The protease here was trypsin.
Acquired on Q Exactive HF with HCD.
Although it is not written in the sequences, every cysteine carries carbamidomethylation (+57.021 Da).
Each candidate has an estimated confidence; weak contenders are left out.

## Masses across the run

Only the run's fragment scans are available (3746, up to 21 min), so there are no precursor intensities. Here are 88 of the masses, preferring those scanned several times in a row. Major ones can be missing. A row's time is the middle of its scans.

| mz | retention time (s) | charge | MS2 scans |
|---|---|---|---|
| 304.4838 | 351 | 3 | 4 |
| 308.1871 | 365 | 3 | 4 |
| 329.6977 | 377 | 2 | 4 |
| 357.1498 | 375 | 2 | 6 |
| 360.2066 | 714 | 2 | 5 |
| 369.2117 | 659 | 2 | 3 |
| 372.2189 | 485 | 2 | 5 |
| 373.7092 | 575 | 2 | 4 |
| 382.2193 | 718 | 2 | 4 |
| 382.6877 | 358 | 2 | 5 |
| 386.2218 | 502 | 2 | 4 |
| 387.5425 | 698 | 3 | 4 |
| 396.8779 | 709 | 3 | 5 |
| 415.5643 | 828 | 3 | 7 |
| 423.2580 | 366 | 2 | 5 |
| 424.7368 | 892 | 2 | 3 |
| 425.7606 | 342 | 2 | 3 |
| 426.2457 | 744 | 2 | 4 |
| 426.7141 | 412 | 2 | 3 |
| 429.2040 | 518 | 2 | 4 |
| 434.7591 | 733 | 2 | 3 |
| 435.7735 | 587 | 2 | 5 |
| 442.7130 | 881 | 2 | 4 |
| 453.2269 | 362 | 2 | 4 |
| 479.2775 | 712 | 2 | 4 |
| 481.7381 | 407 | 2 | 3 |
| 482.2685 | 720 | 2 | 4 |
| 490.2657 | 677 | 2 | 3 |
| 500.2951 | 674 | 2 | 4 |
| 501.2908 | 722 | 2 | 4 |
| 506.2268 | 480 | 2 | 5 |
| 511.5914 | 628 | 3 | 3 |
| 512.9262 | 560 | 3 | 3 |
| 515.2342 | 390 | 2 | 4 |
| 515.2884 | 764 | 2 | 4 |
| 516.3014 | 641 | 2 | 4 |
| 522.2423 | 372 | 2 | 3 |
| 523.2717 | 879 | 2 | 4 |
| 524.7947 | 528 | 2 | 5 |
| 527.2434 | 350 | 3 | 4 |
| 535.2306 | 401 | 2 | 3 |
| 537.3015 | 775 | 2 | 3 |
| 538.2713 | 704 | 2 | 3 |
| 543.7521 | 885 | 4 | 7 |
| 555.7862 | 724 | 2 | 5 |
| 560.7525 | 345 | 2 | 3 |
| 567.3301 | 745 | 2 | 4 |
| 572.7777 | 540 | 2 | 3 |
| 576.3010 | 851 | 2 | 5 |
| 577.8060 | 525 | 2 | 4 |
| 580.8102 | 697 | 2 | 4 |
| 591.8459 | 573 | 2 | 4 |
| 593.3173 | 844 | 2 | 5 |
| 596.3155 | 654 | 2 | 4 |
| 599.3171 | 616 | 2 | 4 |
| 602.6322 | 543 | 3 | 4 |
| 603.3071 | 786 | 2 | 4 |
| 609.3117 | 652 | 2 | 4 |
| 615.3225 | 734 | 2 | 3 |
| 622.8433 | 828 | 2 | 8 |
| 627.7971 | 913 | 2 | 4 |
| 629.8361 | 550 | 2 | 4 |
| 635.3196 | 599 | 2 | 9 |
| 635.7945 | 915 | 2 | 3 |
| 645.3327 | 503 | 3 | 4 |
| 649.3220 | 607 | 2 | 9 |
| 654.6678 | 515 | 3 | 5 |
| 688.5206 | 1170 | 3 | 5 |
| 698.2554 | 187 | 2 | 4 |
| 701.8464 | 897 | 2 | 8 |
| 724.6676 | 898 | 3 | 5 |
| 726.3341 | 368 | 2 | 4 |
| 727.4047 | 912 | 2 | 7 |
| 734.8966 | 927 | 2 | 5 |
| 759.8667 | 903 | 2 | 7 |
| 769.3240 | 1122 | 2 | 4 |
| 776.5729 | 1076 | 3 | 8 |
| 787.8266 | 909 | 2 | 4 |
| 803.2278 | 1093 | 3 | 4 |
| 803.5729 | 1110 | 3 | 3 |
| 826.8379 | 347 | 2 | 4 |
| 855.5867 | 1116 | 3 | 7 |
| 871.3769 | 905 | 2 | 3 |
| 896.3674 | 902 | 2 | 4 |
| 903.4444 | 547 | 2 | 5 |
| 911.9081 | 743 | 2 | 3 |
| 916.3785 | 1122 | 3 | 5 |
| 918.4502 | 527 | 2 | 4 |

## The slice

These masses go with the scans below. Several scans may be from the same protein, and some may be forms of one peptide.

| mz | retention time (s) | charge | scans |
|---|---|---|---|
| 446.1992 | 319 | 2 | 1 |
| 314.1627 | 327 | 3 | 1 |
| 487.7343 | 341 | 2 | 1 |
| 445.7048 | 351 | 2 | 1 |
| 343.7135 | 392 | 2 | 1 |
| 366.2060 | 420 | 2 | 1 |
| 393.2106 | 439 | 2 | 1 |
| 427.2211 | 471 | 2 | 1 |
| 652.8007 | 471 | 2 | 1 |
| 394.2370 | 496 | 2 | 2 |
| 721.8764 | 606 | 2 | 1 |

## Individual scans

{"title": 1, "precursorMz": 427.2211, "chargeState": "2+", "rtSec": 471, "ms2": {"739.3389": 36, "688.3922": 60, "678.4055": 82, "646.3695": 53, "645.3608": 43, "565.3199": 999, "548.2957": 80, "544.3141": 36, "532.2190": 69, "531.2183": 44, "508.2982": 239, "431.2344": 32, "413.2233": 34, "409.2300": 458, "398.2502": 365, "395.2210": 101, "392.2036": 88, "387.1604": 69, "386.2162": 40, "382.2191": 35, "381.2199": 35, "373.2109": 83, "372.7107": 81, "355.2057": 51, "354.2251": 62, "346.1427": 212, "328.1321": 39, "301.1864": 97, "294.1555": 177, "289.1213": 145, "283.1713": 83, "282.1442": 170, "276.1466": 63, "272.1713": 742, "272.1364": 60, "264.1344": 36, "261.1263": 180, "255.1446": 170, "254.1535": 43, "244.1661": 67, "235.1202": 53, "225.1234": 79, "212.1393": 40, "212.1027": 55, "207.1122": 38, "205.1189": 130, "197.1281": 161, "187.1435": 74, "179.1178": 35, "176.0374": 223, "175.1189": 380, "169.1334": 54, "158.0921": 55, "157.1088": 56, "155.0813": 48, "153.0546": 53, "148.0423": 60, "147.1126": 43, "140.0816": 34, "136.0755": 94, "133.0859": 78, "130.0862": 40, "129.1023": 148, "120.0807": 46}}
Peak labels: y1 (175.1189), y2 (272.1713), y3 (409.2300), y4 (508.2982), y5 (565.3199), y6 (678.4055), b1 (176.0374), b2 (289.1213), b3 (346.1427), y1-H2O (157.1088), y1-NH3 (158.0921), y2-NH3 (255.1446), y3-NH3 (392.2036), y5-NH3 (548.2957), b2-CH4SO (225.1234), b3-CH4SO (282.1442), b3-H2O (328.1321), a1 (148.0423), a2 (261.1263), precursor-CH4SO²⁺ (395.2210), internal-HP (235.1202), internal-GVH (294.1555)
Putative IDs:
* [Formyl]-M[Oxidation]IGVHPR (90%)

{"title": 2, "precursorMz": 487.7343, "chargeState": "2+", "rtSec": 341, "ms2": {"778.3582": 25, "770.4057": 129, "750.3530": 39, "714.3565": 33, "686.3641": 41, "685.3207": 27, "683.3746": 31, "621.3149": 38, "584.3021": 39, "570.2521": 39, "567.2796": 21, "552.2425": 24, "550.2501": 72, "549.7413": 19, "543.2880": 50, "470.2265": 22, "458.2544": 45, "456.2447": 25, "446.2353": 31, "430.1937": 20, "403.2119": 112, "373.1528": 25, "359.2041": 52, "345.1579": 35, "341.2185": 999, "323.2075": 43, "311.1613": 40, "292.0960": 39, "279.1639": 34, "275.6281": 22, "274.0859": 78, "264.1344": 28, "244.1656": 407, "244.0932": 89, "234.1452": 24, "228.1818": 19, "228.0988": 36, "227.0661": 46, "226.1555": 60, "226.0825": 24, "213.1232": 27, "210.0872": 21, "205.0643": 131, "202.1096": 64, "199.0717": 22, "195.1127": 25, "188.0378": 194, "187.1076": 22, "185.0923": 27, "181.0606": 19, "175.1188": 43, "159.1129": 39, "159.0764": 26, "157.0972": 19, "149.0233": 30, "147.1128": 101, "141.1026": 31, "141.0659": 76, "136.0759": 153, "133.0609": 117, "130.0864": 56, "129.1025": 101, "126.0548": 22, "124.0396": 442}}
Peak labels: y1 (147.1128), y2 (244.1656), y3 (341.2185), y4 (456.2447), y5 (584.3021), y6 (683.3746), y7 (770.4057), b2 (205.0643), b3 (292.0960), y1-H2O (129.1025), y1-NH3 (130.0864), y2-H2O (226.1555), y3-H2O (323.2075), y5-NH3 (567.2796), b2-CH4SO (141.0659), b3-CH4SO (228.0988), b3-H2O (274.0859), b4-H2O (373.1528), b6-CH4SO (570.2521), internal-SV-CO (159.1129), internal-SV (187.1076), internal-PP (195.1127), internal-QD (244.0932), internal-SVQD (430.1937)
Putative IDs:
* GM[Oxidation]SVQDPPK (99%)

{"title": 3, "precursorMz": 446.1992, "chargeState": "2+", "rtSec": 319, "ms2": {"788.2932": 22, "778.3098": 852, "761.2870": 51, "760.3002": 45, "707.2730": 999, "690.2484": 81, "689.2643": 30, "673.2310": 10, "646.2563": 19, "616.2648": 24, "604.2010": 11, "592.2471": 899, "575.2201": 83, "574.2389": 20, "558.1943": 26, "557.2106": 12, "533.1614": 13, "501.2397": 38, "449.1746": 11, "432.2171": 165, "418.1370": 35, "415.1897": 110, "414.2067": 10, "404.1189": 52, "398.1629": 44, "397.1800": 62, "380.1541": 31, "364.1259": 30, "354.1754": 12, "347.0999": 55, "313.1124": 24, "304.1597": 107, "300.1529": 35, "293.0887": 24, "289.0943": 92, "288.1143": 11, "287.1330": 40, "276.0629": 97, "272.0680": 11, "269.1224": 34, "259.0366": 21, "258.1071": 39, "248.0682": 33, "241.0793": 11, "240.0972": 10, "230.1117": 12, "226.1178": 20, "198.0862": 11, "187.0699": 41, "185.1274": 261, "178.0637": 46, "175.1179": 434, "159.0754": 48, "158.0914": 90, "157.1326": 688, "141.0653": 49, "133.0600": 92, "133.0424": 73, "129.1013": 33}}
Peak labels: y1 (175.1179), y2 (304.1597), y3 (432.2171), y4 (592.2471), y5 (707.2730), y6 (778.3098), b2 (185.1274), b3 (300.1529), y1-NH3 (158.0914), y2-NH3 (287.1330), y3-H2O (414.2067), y3-NH3 (415.1897), y4-H2O (574.2389), y4-NH3 (575.2201), y4-NH3²⁺ (288.1143), y5-H2O (689.2643), y5-NH3 (690.2484), y6-H2O (760.3002), y6-NH3 (761.2870), a2 (157.1326), internal-AD-CO (159.0754), internal-AD (187.0699), internal-QE-CO (230.1117), internal-QE-H2O (240.0972), internal-DC-CO (248.0682), internal-QE (258.1071), internal-DC (276.0629), internal-CQ (289.0943), internal-ADC (347.0999), internal-DCQ (404.1189), internal-CQE (418.1370), internal-DCQE (533.1614), imm(C(cam)) (133.0424)
Putative IDs:
* LADCQER (90%)

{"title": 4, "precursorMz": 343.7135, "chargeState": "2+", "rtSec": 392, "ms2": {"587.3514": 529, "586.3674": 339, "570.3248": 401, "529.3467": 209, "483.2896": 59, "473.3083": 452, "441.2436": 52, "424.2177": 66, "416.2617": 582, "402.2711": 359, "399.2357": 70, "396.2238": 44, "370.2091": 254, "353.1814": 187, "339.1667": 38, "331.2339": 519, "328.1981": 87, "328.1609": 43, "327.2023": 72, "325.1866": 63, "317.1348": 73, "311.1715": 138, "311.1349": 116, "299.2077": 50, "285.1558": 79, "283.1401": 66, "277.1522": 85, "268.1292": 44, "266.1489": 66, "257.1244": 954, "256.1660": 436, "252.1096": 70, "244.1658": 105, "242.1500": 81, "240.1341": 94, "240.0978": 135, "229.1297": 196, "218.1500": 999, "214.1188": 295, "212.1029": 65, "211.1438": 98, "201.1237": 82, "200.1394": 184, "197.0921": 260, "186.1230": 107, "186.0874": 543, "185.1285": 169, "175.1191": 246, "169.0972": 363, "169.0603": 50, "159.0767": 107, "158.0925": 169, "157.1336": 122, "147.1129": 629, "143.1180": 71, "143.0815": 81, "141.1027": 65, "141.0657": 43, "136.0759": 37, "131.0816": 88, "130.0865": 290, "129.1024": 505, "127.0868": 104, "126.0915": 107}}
Peak labels: y1 (147.1129), y2 (218.1500), y3 (331.2339), y4 (402.2711), y5 (473.3083), y6 (587.3514), b2 (214.1188), b3 (285.1558), y1-H2O (129.1024), y1-NH3 (130.0865), y2-H2O (200.1394), y2-NH3 (201.1237), y6-NH3 (570.3248), b2-NH3 (197.0921), b3-NH3 (268.1292), b4-NH3 (339.1667), a2 (186.1230), internal-AAL (256.1660), internal-NAA (257.1244), internal-AALA (327.2023), internal-NAAL (370.2091)
Putative IDs:
* VNAALAK (99%)

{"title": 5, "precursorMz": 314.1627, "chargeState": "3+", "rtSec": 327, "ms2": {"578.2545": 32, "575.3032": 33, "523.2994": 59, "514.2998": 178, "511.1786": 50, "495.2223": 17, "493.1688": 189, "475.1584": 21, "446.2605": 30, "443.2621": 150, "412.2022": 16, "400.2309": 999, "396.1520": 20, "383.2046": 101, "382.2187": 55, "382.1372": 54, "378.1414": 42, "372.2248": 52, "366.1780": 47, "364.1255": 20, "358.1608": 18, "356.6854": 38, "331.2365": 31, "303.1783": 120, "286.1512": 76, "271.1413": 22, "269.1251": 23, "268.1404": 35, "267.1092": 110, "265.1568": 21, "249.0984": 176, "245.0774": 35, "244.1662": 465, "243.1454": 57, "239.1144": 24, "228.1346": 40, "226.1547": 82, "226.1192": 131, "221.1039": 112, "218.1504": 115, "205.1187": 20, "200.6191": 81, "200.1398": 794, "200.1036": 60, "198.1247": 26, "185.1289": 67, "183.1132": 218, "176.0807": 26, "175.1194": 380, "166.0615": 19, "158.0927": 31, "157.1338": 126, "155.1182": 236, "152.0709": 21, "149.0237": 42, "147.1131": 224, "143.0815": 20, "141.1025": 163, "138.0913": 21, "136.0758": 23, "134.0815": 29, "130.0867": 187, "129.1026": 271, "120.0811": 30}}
Peak labels: y1 (147.1131), y2 (218.1504), y3 (331.2365), y4 (446.2605), y5 (575.3032), y6²⁺ (356.6854), b3 (366.1780), b4 (495.2223), y1-H2O (129.1026), y1-NH3 (130.0867), y2-H2O (200.1398), y7-H2O²⁺ (412.2022)
Putative IDs:
* VEHEDIAK (90%)

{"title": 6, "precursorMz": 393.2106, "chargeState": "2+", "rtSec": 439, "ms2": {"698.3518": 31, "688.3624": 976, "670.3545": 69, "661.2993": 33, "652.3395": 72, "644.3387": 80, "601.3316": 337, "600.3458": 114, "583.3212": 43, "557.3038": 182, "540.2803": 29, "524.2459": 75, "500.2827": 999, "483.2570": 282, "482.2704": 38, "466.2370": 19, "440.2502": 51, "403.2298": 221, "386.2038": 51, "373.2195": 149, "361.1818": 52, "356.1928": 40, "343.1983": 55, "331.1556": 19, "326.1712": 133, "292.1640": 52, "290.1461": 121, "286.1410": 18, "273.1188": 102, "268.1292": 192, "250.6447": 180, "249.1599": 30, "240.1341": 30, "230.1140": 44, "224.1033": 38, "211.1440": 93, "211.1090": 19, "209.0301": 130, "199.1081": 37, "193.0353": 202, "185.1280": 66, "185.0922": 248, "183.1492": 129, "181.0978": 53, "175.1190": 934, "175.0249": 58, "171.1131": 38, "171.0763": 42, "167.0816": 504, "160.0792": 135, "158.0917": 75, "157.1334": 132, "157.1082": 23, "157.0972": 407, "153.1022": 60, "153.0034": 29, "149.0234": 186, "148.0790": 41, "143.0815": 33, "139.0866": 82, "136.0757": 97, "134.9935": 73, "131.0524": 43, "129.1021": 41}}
Peak labels: y1 (175.1190), y2 (290.1461), y3 (403.2298), y4 (500.2827), y4²⁺ (250.6447), y5 (601.3316), y6 (688.3624), b2 (185.0922), b3 (286.1410), y1-H2O (157.1082), y1-NH3 (158.0917), y2-NH3 (273.1188), y3-NH3 (386.2038), y4-H2O (482.2704), y4-NH3 (483.2570), y5-H2O (583.3212), y5-H2O²⁺ (292.1640), y6-H2O (670.3545), b2-H2O (167.0816), b3-H2O (268.1292), a2 (157.0972), internal-TP-CO (171.1131), internal-TP-H2O (181.0978), internal-PL-CO (183.1492), internal-TP (199.1081), internal-PL (211.1440), internal-PLD (326.1712)
Putative IDs:
* PSTPLDR (99%)

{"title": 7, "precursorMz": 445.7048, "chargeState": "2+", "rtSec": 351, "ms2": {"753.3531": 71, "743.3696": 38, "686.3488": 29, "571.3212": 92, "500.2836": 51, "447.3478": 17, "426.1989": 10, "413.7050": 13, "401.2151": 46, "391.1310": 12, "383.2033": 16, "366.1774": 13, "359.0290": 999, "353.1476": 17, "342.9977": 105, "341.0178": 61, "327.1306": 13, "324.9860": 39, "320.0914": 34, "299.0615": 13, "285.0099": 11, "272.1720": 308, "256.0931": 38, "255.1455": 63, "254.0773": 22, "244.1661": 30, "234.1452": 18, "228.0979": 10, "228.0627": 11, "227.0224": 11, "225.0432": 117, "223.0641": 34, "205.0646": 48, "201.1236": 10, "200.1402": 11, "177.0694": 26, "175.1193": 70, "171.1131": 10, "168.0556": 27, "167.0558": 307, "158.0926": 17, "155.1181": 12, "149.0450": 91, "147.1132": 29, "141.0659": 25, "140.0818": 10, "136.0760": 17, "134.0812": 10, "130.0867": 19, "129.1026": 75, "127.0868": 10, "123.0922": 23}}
Peak labels: y1 (175.1193), y2 (272.1720), y3 (401.2151), y4 (500.2836), y5 (571.3212), y6 (686.3488), y7 (743.3696), b2 (205.0646), b3 (320.0914), b4 (391.1310), y1-NH3 (158.0926), y2-NH3 (255.1455), y3-H2O (383.2033), b2-CH4SO (141.0659), b3-CH4SO (256.0931), b4-CH4SO (327.1306), b5-CH4SO (426.1989), a2 (177.0694), precursor-CH4SO²⁺ (413.7050)
Putative IDs:
* M[Oxidation]GDAVEPR (99%)

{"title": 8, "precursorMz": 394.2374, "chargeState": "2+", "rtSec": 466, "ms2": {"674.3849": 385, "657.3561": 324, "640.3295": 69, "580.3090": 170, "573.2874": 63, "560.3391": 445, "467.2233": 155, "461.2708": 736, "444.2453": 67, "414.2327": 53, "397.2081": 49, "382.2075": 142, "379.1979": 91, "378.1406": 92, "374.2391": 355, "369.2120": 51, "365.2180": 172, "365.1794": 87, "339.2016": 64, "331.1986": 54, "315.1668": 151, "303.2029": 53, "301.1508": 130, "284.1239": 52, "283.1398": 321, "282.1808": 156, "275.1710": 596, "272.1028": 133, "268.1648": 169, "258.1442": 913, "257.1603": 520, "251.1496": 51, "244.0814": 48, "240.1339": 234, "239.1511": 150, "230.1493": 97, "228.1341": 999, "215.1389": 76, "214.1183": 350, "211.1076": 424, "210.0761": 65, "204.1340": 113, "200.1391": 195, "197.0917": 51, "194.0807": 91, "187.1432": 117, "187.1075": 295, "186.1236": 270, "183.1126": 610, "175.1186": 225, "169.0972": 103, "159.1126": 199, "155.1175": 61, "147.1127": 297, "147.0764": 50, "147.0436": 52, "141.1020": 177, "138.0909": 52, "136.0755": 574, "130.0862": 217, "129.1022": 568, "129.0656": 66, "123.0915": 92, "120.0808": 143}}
Peak labels: y1 (147.1127), y2 (275.1710), y3 (374.2391), y4 (461.2708), y5 (560.3391), y6 (674.3849), b2 (228.1341), b4 (414.2327), y1-H2O (129.1022), y1-NH3 (130.0862), y2-H2O (257.1603), y2-NH3 (258.1442), y4-NH3 (444.2453), y6-NH3 (657.3561), b2-NH3 (211.1076), b4-NH3 (397.2081), a2 (200.1391), internal-VS-CO (159.1126), internal-VS-H2O (169.0972), internal-NV-CO (186.1236), internal-VS (187.1075), internal-NV (214.1183), internal-NVS-H2O (283.1398), internal-NVS (301.1508), internal-SVQ (315.1668)
Putative IDs:
* LNVSVQK (99%)

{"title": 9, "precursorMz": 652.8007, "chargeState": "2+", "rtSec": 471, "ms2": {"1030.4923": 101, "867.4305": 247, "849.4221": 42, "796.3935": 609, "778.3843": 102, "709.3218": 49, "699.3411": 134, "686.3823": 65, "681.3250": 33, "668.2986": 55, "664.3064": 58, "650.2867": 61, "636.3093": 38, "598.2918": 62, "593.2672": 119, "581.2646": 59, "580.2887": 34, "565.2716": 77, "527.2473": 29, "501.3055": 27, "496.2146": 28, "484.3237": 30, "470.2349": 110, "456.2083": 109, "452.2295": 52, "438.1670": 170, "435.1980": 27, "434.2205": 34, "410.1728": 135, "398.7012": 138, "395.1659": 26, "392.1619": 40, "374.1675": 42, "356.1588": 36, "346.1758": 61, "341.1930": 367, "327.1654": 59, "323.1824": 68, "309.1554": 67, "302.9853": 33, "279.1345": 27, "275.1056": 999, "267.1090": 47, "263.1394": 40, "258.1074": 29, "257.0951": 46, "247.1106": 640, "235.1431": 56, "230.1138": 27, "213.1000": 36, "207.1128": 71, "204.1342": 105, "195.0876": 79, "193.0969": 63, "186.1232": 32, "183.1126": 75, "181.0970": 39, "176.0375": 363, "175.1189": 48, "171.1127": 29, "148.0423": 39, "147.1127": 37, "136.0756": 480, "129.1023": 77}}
Peak labels: y1 (147.1127), y2 (204.1342), y3 (341.1930), y4 (470.2349), y5 (598.2918), y6 (699.3411), y7 (796.3935), y7²⁺ (398.7012), y8 (867.4305), y8²⁺ (434.2205), y9 (1030.4923), b1 (176.0375), b2 (275.1056), b3 (438.1670), y1-H2O (129.1023), y2-H2O (186.1232), y3-H2O (323.1824), y4-H2O (452.2295), y5-H2O (580.2887), y5-NH3 (581.2646), y6-H2O (681.3250), y7-H2O (778.3843), y8-H2O (849.4221), b2-H2O (257.0951), b3-CH4SO (374.1675), a1 (148.0423), a2 (247.1106), a3 (410.1728), internal-HG (195.0876), internal-TQ (230.1138), internal-VY-CO (235.1431), internal-QE (258.1074), internal-VY (263.1394), internal-EH (267.1090), internal-PTQ-H2O (309.1554), internal-PTQ (327.1654), internal-QEH (395.1659), internal-PTQE (456.2083), internal-TQEH (496.2146), internal-PTQEH (593.2672), internal-PTQEHG (650.2867), imm(Y) (136.0756)
Putative IDs:
* [Formyl]-M[Oxidation]VYAPTQEHGK (90%)

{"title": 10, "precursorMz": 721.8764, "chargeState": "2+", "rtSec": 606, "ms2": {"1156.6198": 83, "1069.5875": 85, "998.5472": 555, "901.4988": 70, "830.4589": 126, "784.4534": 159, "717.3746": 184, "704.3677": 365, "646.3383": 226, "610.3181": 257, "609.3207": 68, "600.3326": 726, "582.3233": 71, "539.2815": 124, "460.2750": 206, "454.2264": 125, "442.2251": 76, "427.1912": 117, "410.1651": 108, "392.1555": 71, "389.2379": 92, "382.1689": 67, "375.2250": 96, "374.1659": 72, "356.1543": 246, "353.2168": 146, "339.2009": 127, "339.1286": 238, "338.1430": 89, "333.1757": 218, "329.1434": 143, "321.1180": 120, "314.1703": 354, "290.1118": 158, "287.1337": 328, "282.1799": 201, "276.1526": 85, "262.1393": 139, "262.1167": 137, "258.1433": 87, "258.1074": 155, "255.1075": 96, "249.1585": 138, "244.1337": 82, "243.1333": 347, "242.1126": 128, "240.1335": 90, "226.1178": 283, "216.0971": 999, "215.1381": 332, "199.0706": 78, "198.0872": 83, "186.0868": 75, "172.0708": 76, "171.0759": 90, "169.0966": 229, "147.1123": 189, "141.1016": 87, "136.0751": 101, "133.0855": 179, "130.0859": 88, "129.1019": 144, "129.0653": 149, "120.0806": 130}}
Peak labels: y1 (147.1123), y2 (276.1526), y3 (389.2379), y4 (460.2750), y6 (646.3383), y7 (717.3746), y8 (830.4589), y9 (901.4988), y10 (998.5472), y11 (1069.5875), y12 (1156.6198), b2 (216.0971), b3 (287.1337), b4 (374.1659), y1-H2O (129.1019), y1-NH3 (130.0859), y2-H2O (258.1433), b2-H2O (198.0872), b2-NH3 (199.0706), b4-H2O (356.1543), b5-H2O (427.1912), internal-APA (240.1335), internal-AGE (258.1074), internal-PAL (282.1799), internal-EAL (314.1703), internal-AGEA (329.1434), internal-APAL (353.2168), internal-PALAGE (539.2815)
Putative IDs:
* TNASAPALAGEALEK (99%)

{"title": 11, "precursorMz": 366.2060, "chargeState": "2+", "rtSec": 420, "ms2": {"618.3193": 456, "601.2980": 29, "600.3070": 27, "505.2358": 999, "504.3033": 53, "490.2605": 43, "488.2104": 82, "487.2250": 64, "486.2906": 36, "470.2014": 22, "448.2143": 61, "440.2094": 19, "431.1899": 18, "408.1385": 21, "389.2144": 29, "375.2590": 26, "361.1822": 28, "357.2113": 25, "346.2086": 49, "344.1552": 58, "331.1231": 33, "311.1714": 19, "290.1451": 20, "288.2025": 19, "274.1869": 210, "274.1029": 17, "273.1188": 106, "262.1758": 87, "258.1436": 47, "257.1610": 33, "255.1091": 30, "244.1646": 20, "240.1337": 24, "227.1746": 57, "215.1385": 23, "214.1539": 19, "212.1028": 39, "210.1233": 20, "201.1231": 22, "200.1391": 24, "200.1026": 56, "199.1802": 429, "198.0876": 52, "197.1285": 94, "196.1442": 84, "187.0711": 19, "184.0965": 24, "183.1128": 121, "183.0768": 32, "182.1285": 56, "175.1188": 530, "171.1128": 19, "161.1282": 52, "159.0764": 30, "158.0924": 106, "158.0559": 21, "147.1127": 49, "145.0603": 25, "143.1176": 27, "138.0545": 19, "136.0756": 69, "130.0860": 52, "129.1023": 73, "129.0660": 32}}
Peak labels: y1 (175.1188), y2 (290.1451), y3 (361.1822), y4 (448.2143), y5 (505.2358), y6 (618.3193), b2 (227.1746), y1-NH3 (158.0924), y2-NH3 (273.1188), y3-NH3 (344.1552), y4-NH3 (431.1899), y5-H2O (487.2250), y5-NH3 (488.2104), y6-H2O (600.3070), y6-NH3 (601.2980), a2 (199.1802), internal-LG-CO (143.1176), internal-GS (145.0603), internal-SA (159.0764), internal-LG (171.1128), internal-AD (187.0711), internal-LGS-H2O (240.1337), internal-LGS (258.1436), internal-SAD (274.1029), internal-GSAD (331.1231)
Putative IDs:
* ILGSADR (99%)

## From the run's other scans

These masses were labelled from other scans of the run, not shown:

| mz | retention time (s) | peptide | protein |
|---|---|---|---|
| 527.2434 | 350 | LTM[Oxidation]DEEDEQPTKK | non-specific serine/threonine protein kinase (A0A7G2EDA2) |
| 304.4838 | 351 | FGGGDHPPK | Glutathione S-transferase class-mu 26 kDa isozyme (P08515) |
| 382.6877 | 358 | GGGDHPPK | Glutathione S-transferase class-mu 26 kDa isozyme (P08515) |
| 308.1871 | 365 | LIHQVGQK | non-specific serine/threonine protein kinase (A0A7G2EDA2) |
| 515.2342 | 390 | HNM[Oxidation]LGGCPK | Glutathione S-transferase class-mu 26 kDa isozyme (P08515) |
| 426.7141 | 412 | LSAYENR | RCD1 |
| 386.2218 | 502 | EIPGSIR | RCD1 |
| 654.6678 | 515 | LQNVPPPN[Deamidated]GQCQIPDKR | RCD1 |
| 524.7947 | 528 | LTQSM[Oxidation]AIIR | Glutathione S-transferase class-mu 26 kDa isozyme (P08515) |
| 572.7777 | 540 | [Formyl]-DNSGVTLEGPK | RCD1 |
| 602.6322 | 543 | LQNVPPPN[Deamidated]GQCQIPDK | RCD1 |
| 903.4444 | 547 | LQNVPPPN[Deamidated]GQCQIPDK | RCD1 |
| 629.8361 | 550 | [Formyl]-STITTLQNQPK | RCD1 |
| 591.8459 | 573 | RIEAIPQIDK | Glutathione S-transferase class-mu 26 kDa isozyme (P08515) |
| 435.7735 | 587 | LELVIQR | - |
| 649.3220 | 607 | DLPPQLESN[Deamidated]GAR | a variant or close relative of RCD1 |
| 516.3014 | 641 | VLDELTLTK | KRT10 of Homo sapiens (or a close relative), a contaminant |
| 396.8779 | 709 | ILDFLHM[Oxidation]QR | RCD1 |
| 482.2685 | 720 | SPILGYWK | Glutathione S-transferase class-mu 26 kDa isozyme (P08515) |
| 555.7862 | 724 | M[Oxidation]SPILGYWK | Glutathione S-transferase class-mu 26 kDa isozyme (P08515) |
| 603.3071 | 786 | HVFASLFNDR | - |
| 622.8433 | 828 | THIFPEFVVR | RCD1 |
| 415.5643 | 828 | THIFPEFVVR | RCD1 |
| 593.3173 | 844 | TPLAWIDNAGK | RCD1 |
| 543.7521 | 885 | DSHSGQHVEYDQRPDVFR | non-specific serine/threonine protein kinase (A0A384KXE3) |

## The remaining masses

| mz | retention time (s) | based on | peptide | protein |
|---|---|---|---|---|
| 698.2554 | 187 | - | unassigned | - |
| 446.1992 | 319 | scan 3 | LADCQER | - |
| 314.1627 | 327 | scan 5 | VEHEDIAK | - |
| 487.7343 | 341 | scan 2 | GM[Oxidation]SVQDPPK | - |
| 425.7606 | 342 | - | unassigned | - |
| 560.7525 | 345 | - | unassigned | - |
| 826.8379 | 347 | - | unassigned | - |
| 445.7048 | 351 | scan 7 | M[Oxidation]GDAVEPR | - |
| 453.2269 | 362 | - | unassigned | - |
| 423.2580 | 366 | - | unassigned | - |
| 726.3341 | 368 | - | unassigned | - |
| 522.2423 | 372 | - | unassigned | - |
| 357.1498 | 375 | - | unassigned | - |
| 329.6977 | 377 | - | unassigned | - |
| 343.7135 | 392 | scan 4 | VNAALAK | - |
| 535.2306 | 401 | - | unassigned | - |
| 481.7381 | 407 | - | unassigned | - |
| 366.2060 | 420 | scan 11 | ILGSADR | - |
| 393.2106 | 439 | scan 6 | PSTPLDR | - |
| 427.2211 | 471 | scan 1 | [Formyl]-M[Oxidation]IGVHPR | - |
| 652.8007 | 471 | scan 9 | [Formyl]-M[Oxidation]VYAPTQEHGK | - |
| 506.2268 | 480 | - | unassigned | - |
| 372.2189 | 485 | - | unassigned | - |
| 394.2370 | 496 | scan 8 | LNVSVQK | - |
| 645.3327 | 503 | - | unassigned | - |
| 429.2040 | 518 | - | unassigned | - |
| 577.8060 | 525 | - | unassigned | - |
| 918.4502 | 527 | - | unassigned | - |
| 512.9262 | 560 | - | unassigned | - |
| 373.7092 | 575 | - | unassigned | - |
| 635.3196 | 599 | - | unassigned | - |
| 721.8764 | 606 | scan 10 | TNASAPALAGEALEK | - |
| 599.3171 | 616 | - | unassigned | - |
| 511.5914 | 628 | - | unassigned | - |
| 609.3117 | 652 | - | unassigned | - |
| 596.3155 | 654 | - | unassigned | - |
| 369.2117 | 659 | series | probably a PEG-type polymer or detergent, in a series 44.026 Da apart in neutral mass | - |
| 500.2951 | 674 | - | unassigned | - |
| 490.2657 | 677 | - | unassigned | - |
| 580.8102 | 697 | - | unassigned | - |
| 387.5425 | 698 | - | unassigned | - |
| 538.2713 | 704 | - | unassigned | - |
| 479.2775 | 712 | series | probably a PEG-type polymer or detergent, in a series 44.026 Da apart in neutral mass | - |
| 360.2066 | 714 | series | probably a PEG-type polymer or detergent, in a series 44.026 Da apart in neutral mass | - |
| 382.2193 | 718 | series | probably a PEG-type polymer or detergent, in a series 44.026 Da apart in neutral mass | - |
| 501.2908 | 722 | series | probably a PEG-type polymer or detergent, in a series 44.026 Da apart in neutral mass | - |
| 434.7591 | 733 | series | probably a PEG-type polymer or detergent, in a series 44.026 Da apart in neutral mass | - |
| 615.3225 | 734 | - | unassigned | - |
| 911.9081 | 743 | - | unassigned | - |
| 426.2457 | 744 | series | probably a PEG-type polymer or detergent, in a series 44.026 Da apart in neutral mass | - |
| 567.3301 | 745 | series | probably a PEG-type polymer or detergent, in a series 44.026 Da apart in neutral mass | - |
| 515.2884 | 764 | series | probably a PEG-type polymer or detergent, in a series 44.026 Da apart in neutral mass | - |
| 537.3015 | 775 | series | probably a PEG-type polymer or detergent, in a series 44.026 Da apart in neutral mass | - |
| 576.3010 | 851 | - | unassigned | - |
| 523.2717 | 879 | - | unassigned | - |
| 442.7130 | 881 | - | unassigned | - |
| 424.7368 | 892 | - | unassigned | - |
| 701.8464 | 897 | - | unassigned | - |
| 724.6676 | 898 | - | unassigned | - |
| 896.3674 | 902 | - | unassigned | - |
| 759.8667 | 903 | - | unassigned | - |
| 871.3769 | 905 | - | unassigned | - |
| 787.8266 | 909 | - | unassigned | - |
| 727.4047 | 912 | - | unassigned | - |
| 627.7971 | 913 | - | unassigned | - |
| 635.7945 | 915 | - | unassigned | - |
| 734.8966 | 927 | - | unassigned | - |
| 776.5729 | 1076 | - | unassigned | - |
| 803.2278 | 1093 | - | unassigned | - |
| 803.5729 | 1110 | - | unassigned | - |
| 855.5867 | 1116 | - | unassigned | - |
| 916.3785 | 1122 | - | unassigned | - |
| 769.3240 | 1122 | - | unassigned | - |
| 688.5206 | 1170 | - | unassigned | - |